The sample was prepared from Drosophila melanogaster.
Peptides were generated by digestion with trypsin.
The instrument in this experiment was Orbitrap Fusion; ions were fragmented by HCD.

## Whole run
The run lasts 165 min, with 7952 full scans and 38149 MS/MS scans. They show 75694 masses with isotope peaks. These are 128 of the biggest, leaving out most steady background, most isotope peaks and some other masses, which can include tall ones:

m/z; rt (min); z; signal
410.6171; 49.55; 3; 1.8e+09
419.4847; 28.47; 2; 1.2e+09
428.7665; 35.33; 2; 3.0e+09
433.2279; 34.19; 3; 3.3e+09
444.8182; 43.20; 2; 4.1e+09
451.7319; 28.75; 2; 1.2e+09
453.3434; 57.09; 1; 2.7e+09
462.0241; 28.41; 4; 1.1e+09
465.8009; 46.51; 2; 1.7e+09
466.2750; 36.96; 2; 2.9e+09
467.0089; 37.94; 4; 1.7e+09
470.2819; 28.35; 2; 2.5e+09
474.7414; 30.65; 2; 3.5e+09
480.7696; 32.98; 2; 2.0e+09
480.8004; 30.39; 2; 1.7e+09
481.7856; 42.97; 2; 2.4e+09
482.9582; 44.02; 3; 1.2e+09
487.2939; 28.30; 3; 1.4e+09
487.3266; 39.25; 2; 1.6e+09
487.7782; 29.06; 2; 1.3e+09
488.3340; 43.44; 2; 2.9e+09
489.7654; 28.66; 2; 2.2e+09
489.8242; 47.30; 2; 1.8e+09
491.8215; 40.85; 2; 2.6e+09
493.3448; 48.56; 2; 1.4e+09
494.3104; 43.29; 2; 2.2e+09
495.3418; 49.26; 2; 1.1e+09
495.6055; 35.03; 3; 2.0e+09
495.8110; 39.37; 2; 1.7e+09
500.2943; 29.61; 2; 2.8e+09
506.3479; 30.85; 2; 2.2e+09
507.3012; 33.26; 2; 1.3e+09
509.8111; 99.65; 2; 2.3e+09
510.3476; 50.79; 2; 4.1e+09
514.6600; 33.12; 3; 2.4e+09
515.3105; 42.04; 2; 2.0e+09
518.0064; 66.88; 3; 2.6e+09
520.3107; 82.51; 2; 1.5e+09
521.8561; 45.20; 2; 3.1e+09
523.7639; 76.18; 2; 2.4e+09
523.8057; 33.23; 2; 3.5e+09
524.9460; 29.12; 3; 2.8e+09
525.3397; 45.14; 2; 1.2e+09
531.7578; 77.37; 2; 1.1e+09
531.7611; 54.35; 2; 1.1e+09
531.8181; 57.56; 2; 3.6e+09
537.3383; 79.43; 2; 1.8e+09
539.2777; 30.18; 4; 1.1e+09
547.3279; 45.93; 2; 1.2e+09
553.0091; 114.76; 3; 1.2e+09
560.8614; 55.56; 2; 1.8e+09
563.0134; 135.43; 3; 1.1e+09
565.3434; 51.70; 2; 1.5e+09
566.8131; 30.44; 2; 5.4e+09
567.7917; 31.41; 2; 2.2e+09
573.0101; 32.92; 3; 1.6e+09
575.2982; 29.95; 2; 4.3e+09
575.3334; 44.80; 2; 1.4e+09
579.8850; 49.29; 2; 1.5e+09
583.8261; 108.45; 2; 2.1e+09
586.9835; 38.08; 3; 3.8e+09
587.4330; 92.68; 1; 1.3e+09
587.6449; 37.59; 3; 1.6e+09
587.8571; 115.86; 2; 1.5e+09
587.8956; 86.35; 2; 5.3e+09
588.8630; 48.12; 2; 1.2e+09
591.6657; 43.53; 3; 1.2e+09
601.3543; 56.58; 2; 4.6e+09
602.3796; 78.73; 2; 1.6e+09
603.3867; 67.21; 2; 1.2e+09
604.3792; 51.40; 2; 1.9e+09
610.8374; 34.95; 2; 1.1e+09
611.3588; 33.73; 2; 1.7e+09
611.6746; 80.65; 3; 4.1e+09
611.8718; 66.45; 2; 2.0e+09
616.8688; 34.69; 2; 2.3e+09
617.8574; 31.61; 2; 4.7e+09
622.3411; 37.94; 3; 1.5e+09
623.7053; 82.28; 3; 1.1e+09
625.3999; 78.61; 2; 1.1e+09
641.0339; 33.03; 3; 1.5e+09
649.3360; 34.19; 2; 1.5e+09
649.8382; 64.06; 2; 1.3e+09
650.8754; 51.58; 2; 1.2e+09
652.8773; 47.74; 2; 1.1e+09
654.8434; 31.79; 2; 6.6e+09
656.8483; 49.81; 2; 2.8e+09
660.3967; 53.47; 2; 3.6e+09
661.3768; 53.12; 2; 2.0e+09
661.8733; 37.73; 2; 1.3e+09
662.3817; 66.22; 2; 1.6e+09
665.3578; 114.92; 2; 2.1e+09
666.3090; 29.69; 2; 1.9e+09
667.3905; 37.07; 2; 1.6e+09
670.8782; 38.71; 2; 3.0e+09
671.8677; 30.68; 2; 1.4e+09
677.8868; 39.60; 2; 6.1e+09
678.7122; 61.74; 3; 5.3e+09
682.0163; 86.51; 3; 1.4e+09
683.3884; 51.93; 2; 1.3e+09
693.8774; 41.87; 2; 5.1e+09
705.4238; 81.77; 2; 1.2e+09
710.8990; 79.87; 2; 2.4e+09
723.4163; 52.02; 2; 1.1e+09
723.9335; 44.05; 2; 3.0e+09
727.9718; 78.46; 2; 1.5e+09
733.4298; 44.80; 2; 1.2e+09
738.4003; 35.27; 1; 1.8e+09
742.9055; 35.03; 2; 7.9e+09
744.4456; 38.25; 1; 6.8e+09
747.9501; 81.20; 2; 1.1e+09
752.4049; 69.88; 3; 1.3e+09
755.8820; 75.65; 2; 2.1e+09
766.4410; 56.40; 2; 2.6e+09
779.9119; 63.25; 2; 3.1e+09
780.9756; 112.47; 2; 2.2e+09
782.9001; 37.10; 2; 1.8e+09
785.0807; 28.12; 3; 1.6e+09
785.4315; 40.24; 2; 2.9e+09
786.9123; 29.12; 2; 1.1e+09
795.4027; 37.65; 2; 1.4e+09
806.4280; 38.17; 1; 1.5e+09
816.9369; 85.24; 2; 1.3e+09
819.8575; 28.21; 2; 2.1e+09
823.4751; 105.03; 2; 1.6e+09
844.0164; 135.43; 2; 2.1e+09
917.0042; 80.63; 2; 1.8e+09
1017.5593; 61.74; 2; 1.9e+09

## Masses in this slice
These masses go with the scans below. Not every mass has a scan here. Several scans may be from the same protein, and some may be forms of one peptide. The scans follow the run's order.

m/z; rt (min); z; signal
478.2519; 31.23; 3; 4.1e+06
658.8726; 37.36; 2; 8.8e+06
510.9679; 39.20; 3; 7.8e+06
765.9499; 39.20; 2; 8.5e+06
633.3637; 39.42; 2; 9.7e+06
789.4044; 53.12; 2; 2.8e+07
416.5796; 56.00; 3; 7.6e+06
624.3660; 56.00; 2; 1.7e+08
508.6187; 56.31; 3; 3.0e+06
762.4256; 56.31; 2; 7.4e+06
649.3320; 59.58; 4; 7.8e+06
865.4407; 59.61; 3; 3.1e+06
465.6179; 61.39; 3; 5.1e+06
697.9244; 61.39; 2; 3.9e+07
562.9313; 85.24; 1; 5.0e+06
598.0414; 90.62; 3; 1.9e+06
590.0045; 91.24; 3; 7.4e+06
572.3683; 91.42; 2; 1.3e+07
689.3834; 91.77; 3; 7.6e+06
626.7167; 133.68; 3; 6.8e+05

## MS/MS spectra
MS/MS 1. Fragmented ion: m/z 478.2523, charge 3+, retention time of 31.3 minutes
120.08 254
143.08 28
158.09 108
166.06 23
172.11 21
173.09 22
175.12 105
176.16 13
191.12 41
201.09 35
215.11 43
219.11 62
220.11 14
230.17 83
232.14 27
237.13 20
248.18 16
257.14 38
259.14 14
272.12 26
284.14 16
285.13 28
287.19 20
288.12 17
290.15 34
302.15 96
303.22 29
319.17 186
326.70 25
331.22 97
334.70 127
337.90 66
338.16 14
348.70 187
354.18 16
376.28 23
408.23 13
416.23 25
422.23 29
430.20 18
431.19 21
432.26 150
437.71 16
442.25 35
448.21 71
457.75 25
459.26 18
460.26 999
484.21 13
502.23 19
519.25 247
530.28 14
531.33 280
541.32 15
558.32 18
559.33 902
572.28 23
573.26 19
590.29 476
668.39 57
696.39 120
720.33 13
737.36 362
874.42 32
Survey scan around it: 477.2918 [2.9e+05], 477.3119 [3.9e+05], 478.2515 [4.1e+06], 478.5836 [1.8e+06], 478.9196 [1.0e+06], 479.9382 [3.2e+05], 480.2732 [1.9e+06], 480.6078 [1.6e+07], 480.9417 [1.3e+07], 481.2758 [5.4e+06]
Peptide matches: {"(+229.16)-TEVHFAAESGR": "99%"}
Protein: Uncharacterized protein, isoform A (CG9487, A8DYY0)
Peaks accounted for: 175.12 [y(1)]; 232.14 [y(2)]; 319.17 [y(3)]; 448.21 [y(4)]; 519.25 [y(5)]; 590.29 [y(6)]; 737.36 [y(7)]; 874.42 [y(8)]; 437.71 [y(8)^2]; 331.22 [b(1)]; 460.26 [b(2)]; 559.33 [b(3)]; 696.39 [b(4)]; 348.70 [b(4)^2]; 422.23 [b(5)^2]; 457.75 [b(6)^2]; 158.09 [y(1)-NH3]; 215.11 [y(2)-NH3]; 302.15 [y(3)-NH3]; 430.20 [y(4)-H2O]; 431.19 [y(4)-NH3]; 502.23 [y(5)-NH3]; 572.28 [y(6)-H2O]; 573.26 [y(6)-NH3]; 720.33 [y(7)-NH3]; 442.25 [b(2)-H2O]; 541.32 [b(3)-H2O]; 303.22 [a(1)]; 432.26 [a(2)]; 531.33 [a(3)]; 668.39 [a(4)]; 143.08 [int AA]; 173.09 [int AE-CO]; 191.12 [int FA-CO]; 201.09 [int AE]; 219.11 [int FA]; 237.13 [int VH]; 257.14 [int HF-CO]; 272.12 [int AAE]; 285.13 [int HF]; 288.12 [int AES]; 290.15 [int FAA]; 120.08 [immonium F]; 230.17 [tag ion]

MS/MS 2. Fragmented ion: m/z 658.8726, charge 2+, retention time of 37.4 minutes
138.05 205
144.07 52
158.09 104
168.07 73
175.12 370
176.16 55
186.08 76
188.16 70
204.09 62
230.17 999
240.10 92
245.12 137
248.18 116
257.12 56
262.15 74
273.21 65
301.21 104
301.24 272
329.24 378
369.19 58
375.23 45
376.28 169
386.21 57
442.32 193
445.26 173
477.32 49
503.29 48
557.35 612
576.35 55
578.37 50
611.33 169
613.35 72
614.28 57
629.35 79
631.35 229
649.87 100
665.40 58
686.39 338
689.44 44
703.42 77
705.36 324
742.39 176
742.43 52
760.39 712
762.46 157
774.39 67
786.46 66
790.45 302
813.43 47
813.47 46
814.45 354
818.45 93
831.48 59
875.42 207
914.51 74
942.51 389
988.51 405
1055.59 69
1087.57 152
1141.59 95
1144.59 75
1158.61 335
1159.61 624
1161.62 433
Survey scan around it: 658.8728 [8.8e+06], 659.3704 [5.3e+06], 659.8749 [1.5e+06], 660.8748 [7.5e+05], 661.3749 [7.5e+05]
Peptide matches: {"(+229.16)-VIDEQQISR": "99%"}
Protein: Transcriptional regulator ATRX homolog (XNP, Q9GQN5)
Peaks accounted for: 175.12 [y(1)]; 262.15 [y(2)]; 375.23 [y(3)]; 503.29 [y(4)]; 631.35 [y(5)]; 760.39 [y(6)]; 875.42 [y(7)]; 988.51 [y(8)]; 329.24 [b(1)]; 442.32 [b(2)]; 557.35 [b(3)]; 686.39 [b(4)]; 814.45 [b(5)]; 942.51 [b(6)]; 1055.59 [b(7)]; 158.09 [y(1)-NH3]; 245.12 [y(2)-NH3]; 742.39 [y(6)-H2O]; 301.24 [a(1)]; 786.46 [a(5)]; 914.51 [a(6)]; 649.87 [precursor-H2O^2]; 257.12 [int QQ]; 230.17 [tag ion]

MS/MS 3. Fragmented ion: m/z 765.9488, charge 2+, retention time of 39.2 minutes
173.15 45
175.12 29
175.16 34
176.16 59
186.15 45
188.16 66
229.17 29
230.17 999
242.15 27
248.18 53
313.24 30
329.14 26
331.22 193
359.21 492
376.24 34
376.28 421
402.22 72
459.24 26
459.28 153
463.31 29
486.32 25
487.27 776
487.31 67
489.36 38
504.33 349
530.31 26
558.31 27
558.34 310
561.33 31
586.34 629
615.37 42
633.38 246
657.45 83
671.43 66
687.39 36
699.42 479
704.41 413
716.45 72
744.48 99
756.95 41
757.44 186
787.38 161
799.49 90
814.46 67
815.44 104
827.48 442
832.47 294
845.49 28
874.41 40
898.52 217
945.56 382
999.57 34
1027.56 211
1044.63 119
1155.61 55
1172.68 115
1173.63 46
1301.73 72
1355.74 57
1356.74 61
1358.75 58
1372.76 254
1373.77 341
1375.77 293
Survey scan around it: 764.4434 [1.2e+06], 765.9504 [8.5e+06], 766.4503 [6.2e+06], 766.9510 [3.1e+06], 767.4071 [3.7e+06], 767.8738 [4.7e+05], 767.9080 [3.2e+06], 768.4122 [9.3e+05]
Peptide matches: {"(+229.16)-EQVLQAEQK(+229.16)": "99%"}
Protein: Mitochondrial proton/calcium exchanger protein (Letm1, P91927)
Peaks accounted for: 376.28 [y(1)]; 504.33 [y(2)]; 633.38 [y(3)]; 704.41 [y(4)]; 832.47 [y(5)]; 945.56 [y(6)]; 1044.63 [y(7)]; 1172.68 [y(8)]; 359.21 [b(1)]; 487.27 [b(2)]; 586.34 [b(3)]; 699.42 [b(4)]; 827.48 [b(5)]; 898.52 [b(6)]; 1027.56 [b(7)]; 1155.61 [b(8)]; 486.32 [y(2)-H2O]; 487.31 [y(2)-NH3]; 615.37 [y(3)-H2O]; 687.39 [y(4)-NH3]; 814.46 [y(5)-H2O]; 815.44 [y(5)-NH3]; 331.22 [a(1)]; 459.28 [a(2)]; 558.34 [a(3)]; 671.43 [a(4)]; 799.49 [a(5)]; 999.57 [a(7)]; 756.95 [precursor-H2O^2]; 757.44 [precursor-NH3^2]; 242.15 [int LQ]; 329.14 [int QAE]; 230.17 [tag ion]

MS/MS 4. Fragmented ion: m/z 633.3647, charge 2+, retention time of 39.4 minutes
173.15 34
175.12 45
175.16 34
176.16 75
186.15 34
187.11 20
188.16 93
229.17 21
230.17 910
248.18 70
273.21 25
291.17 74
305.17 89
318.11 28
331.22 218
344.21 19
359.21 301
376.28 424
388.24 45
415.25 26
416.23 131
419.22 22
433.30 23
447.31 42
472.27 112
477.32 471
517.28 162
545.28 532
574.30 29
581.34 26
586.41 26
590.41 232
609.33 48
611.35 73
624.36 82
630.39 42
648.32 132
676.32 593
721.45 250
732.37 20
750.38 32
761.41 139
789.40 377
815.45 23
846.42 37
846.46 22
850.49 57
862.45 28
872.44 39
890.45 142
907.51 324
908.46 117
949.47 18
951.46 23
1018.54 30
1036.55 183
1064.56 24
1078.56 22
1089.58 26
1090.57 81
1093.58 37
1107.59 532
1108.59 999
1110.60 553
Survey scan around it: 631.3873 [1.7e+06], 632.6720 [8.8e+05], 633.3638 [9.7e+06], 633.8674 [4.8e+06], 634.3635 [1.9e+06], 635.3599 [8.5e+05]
Peptide matches: {"(+229.16)-EGEMITK(+229.16)": "99%"}
Protein: Serine/threonine-protein kinase RIO3 (Dmel\CG3008, Q9VR42)
Peaks accounted for: 376.28 [y(1)]; 477.32 [y(2)]; 590.41 [y(3)]; 721.45 [y(4)]; 850.49 [y(5)]; 907.51 [y(6)]; 359.21 [b(1)]; 416.23 [b(2)]; 545.28 [b(3)]; 676.32 [b(4)]; 789.40 [b(5)]; 890.45 [b(6)]; 872.44 [b(6)-H2O]; 331.22 [a(1)]; 388.24 [a(2)]; 517.28 [a(3)]; 648.32 [a(4)]; 761.41 [a(5)]; 862.45 [a(6)]; 624.36 [precursor-H2O^2]; 318.11 [int GEM]; 230.17 [tag ion]

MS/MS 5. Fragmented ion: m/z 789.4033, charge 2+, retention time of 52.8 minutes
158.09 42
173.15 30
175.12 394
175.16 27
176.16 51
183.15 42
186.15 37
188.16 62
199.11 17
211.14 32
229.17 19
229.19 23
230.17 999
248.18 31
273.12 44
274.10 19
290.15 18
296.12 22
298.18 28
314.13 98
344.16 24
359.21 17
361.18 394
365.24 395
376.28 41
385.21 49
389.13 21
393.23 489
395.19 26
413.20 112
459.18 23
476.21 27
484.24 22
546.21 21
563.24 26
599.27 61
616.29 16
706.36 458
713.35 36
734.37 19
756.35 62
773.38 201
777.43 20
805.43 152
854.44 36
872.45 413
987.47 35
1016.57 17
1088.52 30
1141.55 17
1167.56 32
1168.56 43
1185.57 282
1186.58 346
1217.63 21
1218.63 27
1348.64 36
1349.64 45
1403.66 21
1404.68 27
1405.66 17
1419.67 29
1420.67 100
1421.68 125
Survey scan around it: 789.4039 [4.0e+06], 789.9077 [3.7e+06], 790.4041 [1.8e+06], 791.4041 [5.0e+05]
Peptide matches: {"(+229.16)-YPTDVPLSDADR": "99%"}
Protein: Protein Turandot X (TotX, Q8IN41)
Peaks accounted for: 175.12 [y(1)]; 290.15 [y(2)]; 361.18 [y(3)]; 476.21 [y(4)]; 563.24 [y(5)]; 773.38 [y(7)]; 872.45 [y(8)]; 987.47 [y(9)]; 1088.52 [y(10)]; 1185.57 [y(11)]; 393.23 [b(1)]; 706.36 [b(4)]; 805.43 [b(5)]; 1217.63 [b(9)]; 158.09 [y(1)-NH3]; 273.12 [y(2)-NH3]; 344.16 [y(3)-NH3]; 459.18 [y(4)-NH3]; 546.21 [y(5)-NH3]; 756.35 [y(7)-NH3]; 854.44 [y(8)-H2O]; 1167.56 [y(11)-H2O]; 365.24 [a(1)]; 777.43 [a(5)]; 183.15 [int PL-CO]; 199.11 [int PT]; 211.14 [int PL]; 274.10 [int SDA]; 296.12 [int PTD-H2O]; 298.18 [int PLS]; 314.13 [int PTD]; 389.13 [int SDAD]; 413.20 [int PTDV]; 484.24 [int PLSDA]; 599.27 [int PLSDAD]; 230.17 [tag ion]; 1168.56 [y(11)-H2O+i]; 1186.58 [y(11)+i]; 1218.63 [b(9)+i]

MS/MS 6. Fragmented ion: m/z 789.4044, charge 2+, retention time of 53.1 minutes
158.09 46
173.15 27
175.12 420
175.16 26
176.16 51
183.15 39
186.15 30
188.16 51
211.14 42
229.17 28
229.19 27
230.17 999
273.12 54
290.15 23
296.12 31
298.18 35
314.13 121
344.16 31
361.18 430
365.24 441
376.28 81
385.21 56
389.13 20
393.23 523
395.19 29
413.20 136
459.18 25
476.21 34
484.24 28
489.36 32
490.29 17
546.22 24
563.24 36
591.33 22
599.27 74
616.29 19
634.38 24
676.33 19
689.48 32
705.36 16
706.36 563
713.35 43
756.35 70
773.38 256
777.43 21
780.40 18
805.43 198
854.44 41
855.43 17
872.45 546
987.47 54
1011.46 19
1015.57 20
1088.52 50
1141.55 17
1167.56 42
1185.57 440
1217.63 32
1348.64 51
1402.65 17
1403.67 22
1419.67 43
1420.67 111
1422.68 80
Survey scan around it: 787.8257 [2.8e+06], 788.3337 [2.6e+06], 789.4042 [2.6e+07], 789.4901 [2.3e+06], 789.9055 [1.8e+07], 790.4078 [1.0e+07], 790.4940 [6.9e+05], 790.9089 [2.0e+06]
Same precursor as scan 5 and at about the same time. Recurring here: that scan's y(3), y(4), y(5), y(7), y(8), y(9), y(10) and y(11).
Peptide matches: {"(+229.16)-YPTDVPLSDADR": "99%"}
Protein: Protein Turandot X (TotX, Q8IN41)
Peaks accounted for: 175.12 [y(1)]; 290.15 [y(2)]; 361.18 [y(3)]; 476.21 [y(4)]; 563.24 [y(5)]; 676.33 [y(6)]; 773.38 [y(7)]; 872.45 [y(8)]; 987.47 [y(9)]; 1088.52 [y(10)]; 1185.57 [y(11)]; 393.23 [b(1)]; 490.29 [b(2)]; 591.33 [b(3)]; 706.36 [b(4)]; 805.43 [b(5)]; 1015.57 [b(7)]; 1217.63 [b(9)]; 158.09 [y(1)-NH3]; 273.12 [y(2)-NH3]; 344.16 [y(3)-NH3]; 459.18 [y(4)-NH3]; 546.22 [y(5)-NH3]; 756.35 [y(7)-NH3]; 854.44 [y(8)-H2O]; 855.43 [y(8)-NH3]; 1167.56 [y(11)-H2O]; 365.24 [a(1)]; 777.43 [a(5)]; 780.40 [precursor-H2O^2]; 183.15 [int PL-CO]; 211.14 [int PL]; 296.12 [int PTD-H2O]; 298.18 [int PLS]; 314.13 [int PTD]; 389.13 [int SDAD]; 413.20 [int PTDV]; 484.24 [int PLSDA]; 599.27 [int PLSDAD]; 230.17 [tag ion]

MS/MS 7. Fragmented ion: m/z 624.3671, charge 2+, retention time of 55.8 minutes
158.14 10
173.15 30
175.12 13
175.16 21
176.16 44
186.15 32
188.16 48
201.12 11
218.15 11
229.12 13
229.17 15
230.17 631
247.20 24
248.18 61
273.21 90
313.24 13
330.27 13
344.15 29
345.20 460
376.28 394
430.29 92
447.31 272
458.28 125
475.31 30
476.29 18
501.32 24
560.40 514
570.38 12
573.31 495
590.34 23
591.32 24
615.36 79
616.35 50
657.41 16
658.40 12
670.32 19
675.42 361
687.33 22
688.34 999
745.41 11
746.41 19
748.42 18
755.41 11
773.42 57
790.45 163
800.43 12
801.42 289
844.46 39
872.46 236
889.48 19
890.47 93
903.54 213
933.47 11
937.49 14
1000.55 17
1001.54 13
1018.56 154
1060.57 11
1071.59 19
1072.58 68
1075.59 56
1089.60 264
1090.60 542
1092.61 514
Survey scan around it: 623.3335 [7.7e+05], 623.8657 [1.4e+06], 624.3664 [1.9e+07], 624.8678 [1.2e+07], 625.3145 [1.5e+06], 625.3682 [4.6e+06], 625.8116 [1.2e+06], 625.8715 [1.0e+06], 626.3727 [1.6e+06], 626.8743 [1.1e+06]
Peptide matches: {"(+229.16)-DLDDLAK(+229.16)": "99%"}
Protein: Mitochondrial proton/calcium exchanger protein (Letm1, P91927)
Peaks accounted for: 376.28 [y(1)]; 447.31 [y(2)]; 560.40 [y(3)]; 675.42 [y(4)]; 790.45 [y(5)]; 903.54 [y(6)]; 345.20 [b(1)]; 458.28 [b(2)]; 573.31 [b(3)]; 688.34 [b(4)]; 801.42 [b(5)]; 872.46 [b(6)]; 657.41 [y(4)-H2O]; 658.40 [y(4)-NH3]; 773.42 [y(5)-NH3]; 670.32 [b(4)-H2O]; 430.29 [a(2)]; 844.46 [a(6)]; 615.36 [precursor-H2O^2]; 201.12 [int LD-CO]; 229.12 [int LD]; 344.15 [int LDD]; 230.17 [tag ion]

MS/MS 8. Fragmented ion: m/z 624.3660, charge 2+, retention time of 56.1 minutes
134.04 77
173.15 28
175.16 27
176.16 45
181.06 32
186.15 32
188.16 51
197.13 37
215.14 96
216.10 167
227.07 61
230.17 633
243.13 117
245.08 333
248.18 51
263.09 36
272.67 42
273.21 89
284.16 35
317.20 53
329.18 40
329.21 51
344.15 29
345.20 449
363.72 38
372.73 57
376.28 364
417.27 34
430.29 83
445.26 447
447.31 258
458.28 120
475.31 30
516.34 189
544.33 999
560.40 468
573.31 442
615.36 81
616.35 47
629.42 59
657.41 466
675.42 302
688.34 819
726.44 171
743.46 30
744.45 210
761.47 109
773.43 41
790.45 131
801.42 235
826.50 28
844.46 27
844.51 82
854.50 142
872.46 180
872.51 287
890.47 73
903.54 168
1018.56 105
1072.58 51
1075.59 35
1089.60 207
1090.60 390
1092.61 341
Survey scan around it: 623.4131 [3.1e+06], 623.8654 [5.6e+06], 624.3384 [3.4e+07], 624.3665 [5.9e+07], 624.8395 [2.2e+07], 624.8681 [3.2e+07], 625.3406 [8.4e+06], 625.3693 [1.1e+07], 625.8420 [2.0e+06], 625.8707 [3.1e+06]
Same precursor as scan 7 and at about the same time. Shared peaks include that scan's b(5), b(6), y(1), y(2), y(3), y(4), y(5) and y(6).
Peptide matches: {"(+229.16)-DLDDLAK(+229.16)": "99%"}
Protein: Mitochondrial proton/calcium exchanger protein (Letm1, P91927)
Peaks accounted for: 376.28 [y(1)]; 447.31 [y(2)]; 560.40 [y(3)]; 675.42 [y(4)]; 790.45 [y(5)]; 903.54 [y(6)]; 345.20 [b(1)]; 458.28 [b(2)]; 573.31 [b(3)]; 688.34 [b(4)]; 801.42 [b(5)]; 872.46 [b(6)]; 657.41 [y(4)-H2O]; 329.21 [y(4)-H2O^2]; 773.43 [y(5)-NH3]; 317.20 [a(1)]; 430.29 [a(2)]; 844.46 [a(6)]; 615.36 [precursor-H2O^2]; 344.15 [int LDD]; 230.17 [tag ion]

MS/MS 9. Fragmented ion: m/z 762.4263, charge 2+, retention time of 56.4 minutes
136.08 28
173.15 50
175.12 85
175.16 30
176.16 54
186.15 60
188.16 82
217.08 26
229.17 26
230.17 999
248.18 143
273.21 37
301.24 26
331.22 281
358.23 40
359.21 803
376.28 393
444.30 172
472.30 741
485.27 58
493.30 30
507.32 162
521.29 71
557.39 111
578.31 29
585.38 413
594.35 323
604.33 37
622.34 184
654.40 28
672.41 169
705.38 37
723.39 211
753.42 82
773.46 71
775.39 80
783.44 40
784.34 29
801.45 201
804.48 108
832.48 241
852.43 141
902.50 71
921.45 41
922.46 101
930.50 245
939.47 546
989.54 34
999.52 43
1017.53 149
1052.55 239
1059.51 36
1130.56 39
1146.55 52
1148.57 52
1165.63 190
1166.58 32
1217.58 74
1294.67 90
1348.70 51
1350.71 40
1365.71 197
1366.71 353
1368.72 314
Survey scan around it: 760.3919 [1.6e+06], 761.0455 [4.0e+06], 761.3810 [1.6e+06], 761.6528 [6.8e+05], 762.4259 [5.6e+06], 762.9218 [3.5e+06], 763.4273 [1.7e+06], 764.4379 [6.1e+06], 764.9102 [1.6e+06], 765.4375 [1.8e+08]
Peptide matches: {"(+229.16)-ELISEESMK(+229.16)": "99%"}
Protein: GH02014p (CG6356, Q8MSK7)
Peaks accounted for: 376.28 [y(1)]; 507.32 [y(2)]; 594.35 [y(3)]; 723.39 [y(4)]; 852.43 [y(5)]; 939.47 [y(6)]; 1052.55 [y(7)]; 1165.63 [y(8)]; 359.21 [b(1)]; 472.30 [b(2)]; 585.38 [b(3)]; 672.41 [b(4)]; 801.45 [b(5)]; 930.50 [b(6)]; 1017.53 [b(7)]; 1148.57 [b(8)]; 705.38 [y(4)-H2O]; 921.45 [y(6)-H2O]; 654.40 [b(4)-H2O]; 783.44 [b(5)-H2O]; 999.52 [b(7)-H2O]; 1130.56 [b(8)-H2O]; 331.22 [a(1)]; 444.30 [a(2)]; 557.39 [a(3)]; 773.46 [a(5)]; 902.50 [a(6)]; 989.54 [a(7)]; 753.42 [precursor-H2O^2]; 217.08 [int SE]; 230.17 [tag ion]

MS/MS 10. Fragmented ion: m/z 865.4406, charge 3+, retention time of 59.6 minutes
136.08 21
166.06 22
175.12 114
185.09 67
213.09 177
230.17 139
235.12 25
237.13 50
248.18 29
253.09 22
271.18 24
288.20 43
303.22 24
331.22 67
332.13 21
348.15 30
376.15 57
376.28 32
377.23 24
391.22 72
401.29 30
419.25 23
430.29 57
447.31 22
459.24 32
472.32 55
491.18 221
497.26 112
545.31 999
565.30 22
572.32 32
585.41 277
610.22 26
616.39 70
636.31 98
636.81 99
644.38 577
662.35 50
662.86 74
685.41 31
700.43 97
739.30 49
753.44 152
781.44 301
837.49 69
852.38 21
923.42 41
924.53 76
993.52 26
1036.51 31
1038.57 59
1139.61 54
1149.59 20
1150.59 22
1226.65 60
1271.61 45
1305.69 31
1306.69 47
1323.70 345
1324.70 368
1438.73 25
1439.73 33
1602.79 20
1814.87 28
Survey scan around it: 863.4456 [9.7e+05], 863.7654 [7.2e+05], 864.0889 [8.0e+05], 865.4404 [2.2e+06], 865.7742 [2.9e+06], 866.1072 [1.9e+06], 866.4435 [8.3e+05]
Peptide matches: {"(+229.16)-TVDVHPDYDPSTNSHDLAIIR": "99%"}
Protein: Inactive serine protease scarface (scaf, Q7K5M0)
Peaks accounted for: 175.12 [y(1)]; 288.20 [y(2)]; 401.29 [y(3)]; 472.32 [y(4)]; 585.41 [y(5)]; 700.43 [y(6)]; 837.49 [y(7)]; 419.25 [y(7)^2]; 924.53 [y(8)]; 1038.57 [y(9)]; 1139.61 [y(10)]; 1226.65 [y(11)]; 1323.70 [y(12)]; 662.35 [y(12)^2]; 1438.73 [y(13)]; 331.22 [b(1)]; 430.29 [b(2)]; 545.31 [b(3)]; 644.38 [b(4)]; 781.44 [b(5)]; 391.22 [b(5)^2]; 993.52 [b(7)]; 497.26 [b(7)^2]; 1271.61 [b(9)]; 636.31 [b(9)^2]; 271.18 [y(2)-NH3]; 1305.69 [y(12)-H2O]; 303.22 [a(1)]; 616.39 [a(4)]; 753.44 [a(5)]; 185.09 [int PS]; 213.09 [int PD]; 235.12 [int HP]; 237.13 [int VH]; 253.09 [int HD]; 376.15 [int PDY]; 491.18 [int PDYD]; 136.08 [immonium Y]; 230.17 [tag ion]; 636.81 [b(9)^2+i]; 662.86 [y(12)^2+i]; 1306.69 [y(12)-H2O+i]; 1324.70 [y(12)+i]; 1439.73 [y(13)+i]

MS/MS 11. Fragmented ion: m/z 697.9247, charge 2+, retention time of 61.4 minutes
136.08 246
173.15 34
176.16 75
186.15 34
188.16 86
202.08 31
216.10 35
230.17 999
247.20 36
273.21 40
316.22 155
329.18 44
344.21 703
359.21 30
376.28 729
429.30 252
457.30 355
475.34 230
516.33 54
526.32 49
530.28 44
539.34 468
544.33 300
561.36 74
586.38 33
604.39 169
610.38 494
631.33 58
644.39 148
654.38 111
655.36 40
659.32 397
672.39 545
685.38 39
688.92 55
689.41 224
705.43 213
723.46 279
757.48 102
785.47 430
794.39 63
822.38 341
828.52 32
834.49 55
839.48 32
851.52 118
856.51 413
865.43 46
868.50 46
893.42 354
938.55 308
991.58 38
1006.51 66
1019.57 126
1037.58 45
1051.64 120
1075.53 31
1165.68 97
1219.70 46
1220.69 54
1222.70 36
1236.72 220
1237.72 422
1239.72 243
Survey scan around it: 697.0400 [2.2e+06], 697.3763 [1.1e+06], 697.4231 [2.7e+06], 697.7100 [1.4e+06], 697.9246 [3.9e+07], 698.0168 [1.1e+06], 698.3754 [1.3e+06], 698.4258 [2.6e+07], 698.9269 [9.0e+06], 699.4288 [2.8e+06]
Peptide matches: {"(+229.16)-NLSQLAYK(+229.16)": "99%"}
Protein: Enhancer of mRNA-decapping protein 4 homolog (Ge-1, Q9VKK1)
Peaks accounted for: 376.28 [y(1)]; 539.34 [y(2)]; 610.38 [y(3)]; 723.46 [y(4)]; 851.52 [y(5)]; 938.55 [y(6)]; 1051.64 [y(7)]; 526.32 [y(7)^2]; 344.21 [b(1)]; 457.30 [b(2)]; 544.33 [b(3)]; 672.39 [b(4)]; 785.47 [b(5)]; 856.51 [b(6)]; 1019.57 [b(7)]; 834.49 [y(5)-NH3]; 654.38 [b(4)-H2O]; 839.48 [b(6)-NH3]; 316.22 [a(1)]; 429.30 [a(2)]; 516.33 [a(3)]; 644.39 [a(4)]; 757.48 [a(5)]; 828.52 [a(6)]; 991.58 [a(7)]; 688.92 [precursor-H2O^2]; 689.41 [precursor-NH3^2]; 216.10 [int SQ]; 329.18 [int LSQ]; 136.08 [immonium Y]; 230.17 [tag ion]

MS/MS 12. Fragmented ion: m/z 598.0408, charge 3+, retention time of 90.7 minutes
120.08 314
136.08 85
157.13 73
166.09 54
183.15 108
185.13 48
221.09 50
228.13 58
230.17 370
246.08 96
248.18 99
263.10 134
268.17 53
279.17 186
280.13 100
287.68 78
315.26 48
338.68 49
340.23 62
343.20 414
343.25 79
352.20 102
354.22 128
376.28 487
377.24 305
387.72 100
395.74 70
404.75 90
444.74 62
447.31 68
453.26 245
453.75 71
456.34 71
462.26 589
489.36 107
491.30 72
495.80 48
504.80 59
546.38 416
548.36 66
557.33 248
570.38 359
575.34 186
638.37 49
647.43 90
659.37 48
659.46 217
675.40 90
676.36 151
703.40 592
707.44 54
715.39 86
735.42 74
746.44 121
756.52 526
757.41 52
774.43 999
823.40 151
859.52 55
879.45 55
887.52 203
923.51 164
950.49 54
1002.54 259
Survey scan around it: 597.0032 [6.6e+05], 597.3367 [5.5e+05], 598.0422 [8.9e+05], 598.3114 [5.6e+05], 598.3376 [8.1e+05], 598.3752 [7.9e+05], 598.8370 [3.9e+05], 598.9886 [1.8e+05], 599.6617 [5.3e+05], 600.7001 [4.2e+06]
Peptide matches: {"(+229.16)-ILNHTDIPLGIK(+229.16)": "99%"}
Protein: LD40262p (p190, Q7JQY8)
Peaks accounted for: 376.28 [y(1)]; 489.36 [y(2)]; 546.38 [y(3)]; 659.46 [y(4)]; 756.52 [y(5)]; 343.25 [b(1)]; 456.34 [b(2)]; 570.38 [b(3)]; 707.44 [b(4)]; 354.22 [b(4)^2]; 404.75 [b(5)^2]; 923.51 [b(6)]; 462.26 [b(6)^2]; 395.74 [b(5)-H2O^2]; 453.26 [b(6)-H2O^2]; 453.75 [b(6)-NH3^2]; 315.26 [a(1)]; 268.17 [int PLG]; 230.17 [tag ion]

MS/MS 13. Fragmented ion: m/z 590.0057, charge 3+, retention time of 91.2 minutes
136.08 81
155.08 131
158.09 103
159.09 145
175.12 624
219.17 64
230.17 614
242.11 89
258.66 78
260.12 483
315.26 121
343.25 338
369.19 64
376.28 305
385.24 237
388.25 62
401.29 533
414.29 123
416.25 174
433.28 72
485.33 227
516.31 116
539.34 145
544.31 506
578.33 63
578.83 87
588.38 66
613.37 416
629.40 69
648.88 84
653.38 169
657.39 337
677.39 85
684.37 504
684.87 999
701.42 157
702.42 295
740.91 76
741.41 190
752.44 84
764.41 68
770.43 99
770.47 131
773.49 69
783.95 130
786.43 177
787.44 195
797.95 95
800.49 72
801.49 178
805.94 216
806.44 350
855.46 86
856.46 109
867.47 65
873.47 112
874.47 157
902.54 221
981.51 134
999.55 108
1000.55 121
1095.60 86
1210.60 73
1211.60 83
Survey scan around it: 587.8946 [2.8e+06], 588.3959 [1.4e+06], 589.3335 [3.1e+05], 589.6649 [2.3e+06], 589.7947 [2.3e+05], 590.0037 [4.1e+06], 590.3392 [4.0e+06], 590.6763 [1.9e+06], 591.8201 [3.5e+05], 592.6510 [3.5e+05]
Peptide matches: {"(+229.16)-WQLLNDRPDLLR": "99%"}
Protein: Uncharacterized protein, isoform A (CG9487, A8DYY0)
Peaks accounted for: 175.12 [y(1)]; 401.29 [y(3)]; 516.31 [y(4)]; 258.66 [y(4)^2]; 613.37 [y(5)]; 385.24 [y(6)^2]; 416.25 [b(1)]; 544.31 [b(2)]; 657.39 [b(3)]; 770.47 [b(4)]; 999.55 [b(6)]; 578.33 [b(7)^2]; 684.37 [b(9)^2]; 740.91 [b(10)^2]; 158.09 [y(1)-NH3]; 752.44 [y(6)-NH3]; 867.47 [y(7)-NH3]; 981.51 [y(8)-NH3]; 388.25 [a(1)]; 629.40 [a(3)]; 369.19 [int DRP]; 159.09 [immonium W]; 230.17 [tag ion]; 578.83 [b(7)^2+i]; 1000.55 [b(6)+i]
Likely co-fragmented peptide: (+229.16)-IAAWDSLQNYK(+229.16), 3+, precursor 589.67. Ions: 376.28 [y(1)]; 414.29 [b(2)]; 485.33 [b(3)]; 539.34 [y(2)]; 653.38 [y(3)]; 786.43 [b(5)]; 873.47 [b(6)]

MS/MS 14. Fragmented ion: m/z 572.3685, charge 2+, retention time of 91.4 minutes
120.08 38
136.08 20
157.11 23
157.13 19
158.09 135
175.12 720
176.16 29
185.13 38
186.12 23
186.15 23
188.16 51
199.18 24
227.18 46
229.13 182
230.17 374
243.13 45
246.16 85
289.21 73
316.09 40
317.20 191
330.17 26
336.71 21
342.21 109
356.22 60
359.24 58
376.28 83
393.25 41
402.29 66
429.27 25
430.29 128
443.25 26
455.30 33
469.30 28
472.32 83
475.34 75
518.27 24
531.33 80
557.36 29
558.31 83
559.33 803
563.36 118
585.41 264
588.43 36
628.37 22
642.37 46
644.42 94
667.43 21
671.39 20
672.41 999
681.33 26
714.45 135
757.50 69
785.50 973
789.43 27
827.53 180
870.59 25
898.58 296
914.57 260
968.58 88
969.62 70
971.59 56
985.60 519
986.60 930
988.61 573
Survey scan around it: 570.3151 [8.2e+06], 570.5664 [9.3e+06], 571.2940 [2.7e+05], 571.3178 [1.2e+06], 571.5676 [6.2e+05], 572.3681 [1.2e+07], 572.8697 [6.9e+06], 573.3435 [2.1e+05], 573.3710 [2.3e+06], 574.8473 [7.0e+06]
Peptide matches: {"(+229.16)-SLEILLAR": "99%"}
Protein: Enhancer of mRNA-decapping protein 4 homolog (Ge-1, Q9VKK1)
Peaks accounted for: 175.12 [y(1)]; 246.16 [y(2)]; 359.24 [y(3)]; 472.32 [y(4)]; 585.41 [y(5)]; 714.45 [y(6)]; 827.53 [y(7)]; 317.20 [b(1)]; 430.29 [b(2)]; 559.33 [b(3)]; 672.41 [b(4)]; 785.50 [b(5)]; 898.58 [b(6)]; 969.62 [b(7)]; 157.11 [y(1)-H2O]; 158.09 [y(1)-NH3]; 229.13 [y(2)-NH3]; 342.21 [y(3)-NH3]; 455.30 [y(4)-NH3]; 289.21 [a(1)]; 402.29 [a(2)]; 531.33 [a(3)]; 644.42 [a(4)]; 757.50 [a(5)]; 870.59 [a(6)]; 563.36 [precursor-H2O^2]; 157.13 [int LA-CO]; 185.13 [int LA]; 199.18 [int IL-CO]; 227.18 [int IL]; 243.13 [int LE]; 356.22 [int LEI]; 469.30 [int LEIL]; 230.17 [tag ion]

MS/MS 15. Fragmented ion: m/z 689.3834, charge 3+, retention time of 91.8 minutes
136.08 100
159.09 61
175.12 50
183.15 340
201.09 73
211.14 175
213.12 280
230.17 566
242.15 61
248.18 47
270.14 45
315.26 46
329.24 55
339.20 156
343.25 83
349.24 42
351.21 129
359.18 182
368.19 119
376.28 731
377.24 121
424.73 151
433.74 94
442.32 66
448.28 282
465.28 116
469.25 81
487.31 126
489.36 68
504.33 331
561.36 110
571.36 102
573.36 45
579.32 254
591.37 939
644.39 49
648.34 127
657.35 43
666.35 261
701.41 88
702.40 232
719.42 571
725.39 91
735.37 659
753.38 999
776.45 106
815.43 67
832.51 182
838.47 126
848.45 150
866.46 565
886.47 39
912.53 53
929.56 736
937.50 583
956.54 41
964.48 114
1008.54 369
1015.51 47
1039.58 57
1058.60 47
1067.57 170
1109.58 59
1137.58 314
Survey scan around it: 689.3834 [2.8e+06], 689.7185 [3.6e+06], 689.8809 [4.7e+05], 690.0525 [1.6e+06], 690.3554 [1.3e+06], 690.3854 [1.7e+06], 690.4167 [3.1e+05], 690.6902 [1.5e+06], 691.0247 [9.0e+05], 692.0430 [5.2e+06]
Peptide matches: {"(+229.16)-FAMSSLAAEPLQSQK(+229.16)": "99%"}
Protein: 5'-deoxynucleotidase HDDC2 (CG11050, Q8IGQ9)
Peaks accounted for: 376.28 [y(1)]; 504.33 [y(2)]; 591.37 [y(3)]; 719.42 [y(4)]; 832.51 [y(5)]; 929.56 [y(6)]; 465.28 [y(6)^2]; 1058.60 [y(7)]; 377.24 [b(1)]; 448.28 [b(2)]; 579.32 [b(3)]; 666.35 [b(4)]; 753.38 [b(5)]; 866.46 [b(6)]; 937.50 [b(7)]; 1008.54 [b(8)]; 1137.58 [b(9)]; 487.31 [y(2)-NH3]; 573.36 [y(3)-H2O]; 701.41 [y(4)-H2O]; 702.40 [y(4)-NH3]; 351.21 [y(4)-H2O^2]; 912.53 [y(6)-NH3]; 648.34 [b(4)-H2O]; 735.37 [b(5)-H2O]; 848.45 [b(6)-H2O]; 349.24 [a(1)]; 725.39 [a(5)]; 838.47 [a(6)]; 1109.58 [a(9)]; 183.15 [int PL-CO]; 201.09 [int AE]; 211.14 [int PL]; 242.15 [int LQ]; 339.20 [int PLQ]; 230.17 [tag ion]

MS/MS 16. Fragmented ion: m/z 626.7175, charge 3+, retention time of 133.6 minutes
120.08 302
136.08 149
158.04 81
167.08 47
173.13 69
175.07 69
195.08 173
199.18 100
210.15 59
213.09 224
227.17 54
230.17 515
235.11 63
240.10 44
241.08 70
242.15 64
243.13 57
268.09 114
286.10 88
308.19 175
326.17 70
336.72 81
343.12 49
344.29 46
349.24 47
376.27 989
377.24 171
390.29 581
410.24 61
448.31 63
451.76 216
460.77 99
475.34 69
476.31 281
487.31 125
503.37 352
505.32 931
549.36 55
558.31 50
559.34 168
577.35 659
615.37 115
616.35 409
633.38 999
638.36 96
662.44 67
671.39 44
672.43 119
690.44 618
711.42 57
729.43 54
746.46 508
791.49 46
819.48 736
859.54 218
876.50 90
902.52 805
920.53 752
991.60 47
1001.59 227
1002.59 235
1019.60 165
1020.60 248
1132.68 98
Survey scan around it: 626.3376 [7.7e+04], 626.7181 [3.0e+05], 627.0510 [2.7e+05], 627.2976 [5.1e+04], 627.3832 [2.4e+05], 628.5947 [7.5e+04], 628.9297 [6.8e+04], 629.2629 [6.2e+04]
Peptide matches: {"(+229.16)-FVTIETVLLQEK(+229.16)": "99%"}
Protein: Putative 1-phosphatidylinositol 3-phosphate 5-kinase (fab1, O96838)
Peaks accounted for: 376.27 [y(1)]; 505.32 [y(2)]; 633.38 [y(3)]; 746.46 [y(4)]; 859.54 [y(5)]; 377.24 [b(1)]; 476.31 [b(2)]; 577.35 [b(3)]; 690.44 [b(4)]; 819.48 [b(5)]; 920.53 [b(6)]; 1019.60 [b(7)]; 1132.68 [b(8)]; 487.31 [y(2)-H2O]; 615.37 [y(3)-H2O]; 616.35 [y(3)-NH3]; 308.19 [y(3)-H2O^2]; 729.43 [y(4)-NH3]; 559.34 [b(3)-H2O]; 672.43 [b(4)-H2O]; 902.52 [b(6)-H2O]; 1001.59 [b(7)-H2O]; 349.24 [a(1)]; 448.31 [a(2)]; 549.36 [a(3)]; 662.44 [a(4)]; 791.49 [a(5)]; 991.60 [a(7)]; 199.18 [int LL-CO]; 227.17 [int LL]; 242.15 [int LQ]; 243.13 [int IE]; 120.08 [immonium F]; 230.17 [tag ion]; 1002.59 [b(7)-H2O+i]

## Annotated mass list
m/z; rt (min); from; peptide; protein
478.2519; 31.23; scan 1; (+229.16)-TEVHFAAESGR; Uncharacterized protein, isoform A (A8DYY0)
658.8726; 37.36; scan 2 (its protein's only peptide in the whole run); (+229.16)-VIDEQQISR; XNP (rests on one peptide)
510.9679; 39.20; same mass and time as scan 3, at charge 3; (+229.16)-EQVLQAEQK(+229.16); Letm1
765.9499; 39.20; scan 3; (+229.16)-EQVLQAEQK(+229.16); Letm1
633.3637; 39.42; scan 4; (+229.16)-EGEMITK(+229.16); Serine/threonine-protein kinase RIO3 (Q9VR42)
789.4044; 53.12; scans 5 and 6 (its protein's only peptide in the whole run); (+229.16)-YPTDVPLSDADR; TotX (rests on one peptide)
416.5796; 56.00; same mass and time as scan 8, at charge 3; (+229.16)-DLDDLAK(+229.16); Letm1
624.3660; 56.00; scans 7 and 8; (+229.16)-DLDDLAK(+229.16); Letm1
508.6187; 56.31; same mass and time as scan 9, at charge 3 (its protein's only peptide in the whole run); (+229.16)-ELISEESMK(+229.16); GH02014p (Q8MSK7) (rests on one peptide)
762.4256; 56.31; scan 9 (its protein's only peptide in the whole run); (+229.16)-ELISEESMK(+229.16); GH02014p (Q8MSK7) (rests on one peptide)
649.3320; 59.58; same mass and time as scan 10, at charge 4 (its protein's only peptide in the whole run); (+229.16)-TVDVHPDYDPSTNSHDLAIIR; scaf (rests on one peptide)
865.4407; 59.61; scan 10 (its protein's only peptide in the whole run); (+229.16)-TVDVHPDYDPSTNSHDLAIIR; scaf (rests on one peptide)
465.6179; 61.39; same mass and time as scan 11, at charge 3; (+229.16)-NLSQLAYK(+229.16); Ge-1
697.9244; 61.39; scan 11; (+229.16)-NLSQLAYK(+229.16); Ge-1
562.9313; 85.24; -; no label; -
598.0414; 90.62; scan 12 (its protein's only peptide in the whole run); (+229.16)-ILNHTDIPLGIK(+229.16); p190 (rests on one peptide)
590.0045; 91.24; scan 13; (+229.16)-WQLLNDRPDLLR; Uncharacterized protein, isoform A (A8DYY0)
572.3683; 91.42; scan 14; (+229.16)-SLEILLAR; Ge-1
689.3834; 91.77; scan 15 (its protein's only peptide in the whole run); (+229.16)-FAMSSLAAEPLQSQK(+229.16); 5'-deoxynucleotidase HDDC2 (Q8IGQ9) (rests on one peptide)
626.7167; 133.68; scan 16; (+229.16)-FVTIETVLLQEK(+229.16); fab1

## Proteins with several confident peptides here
- Scans 1 and 13: 2 peptides of Uncharacterized protein, isoform A (CG9487, A8DYY0). These scans cover residues 717-727 and 1329-1340 of its 1930 residues.
- Scans 3, 7 and 8: 2 peptides of Mitochondrial proton/calcium exchanger protein (Letm1, P91927). These scans cover residues 824-832 and 912-918 of its 1013 residues.
- Scans 11 and 14: 2 peptides of Enhancer of mRNA-decapping protein 4 homolog (Ge-1, Q9VKK1). These scans cover residues 944-951 and 1177-1184 of its 1354 residues.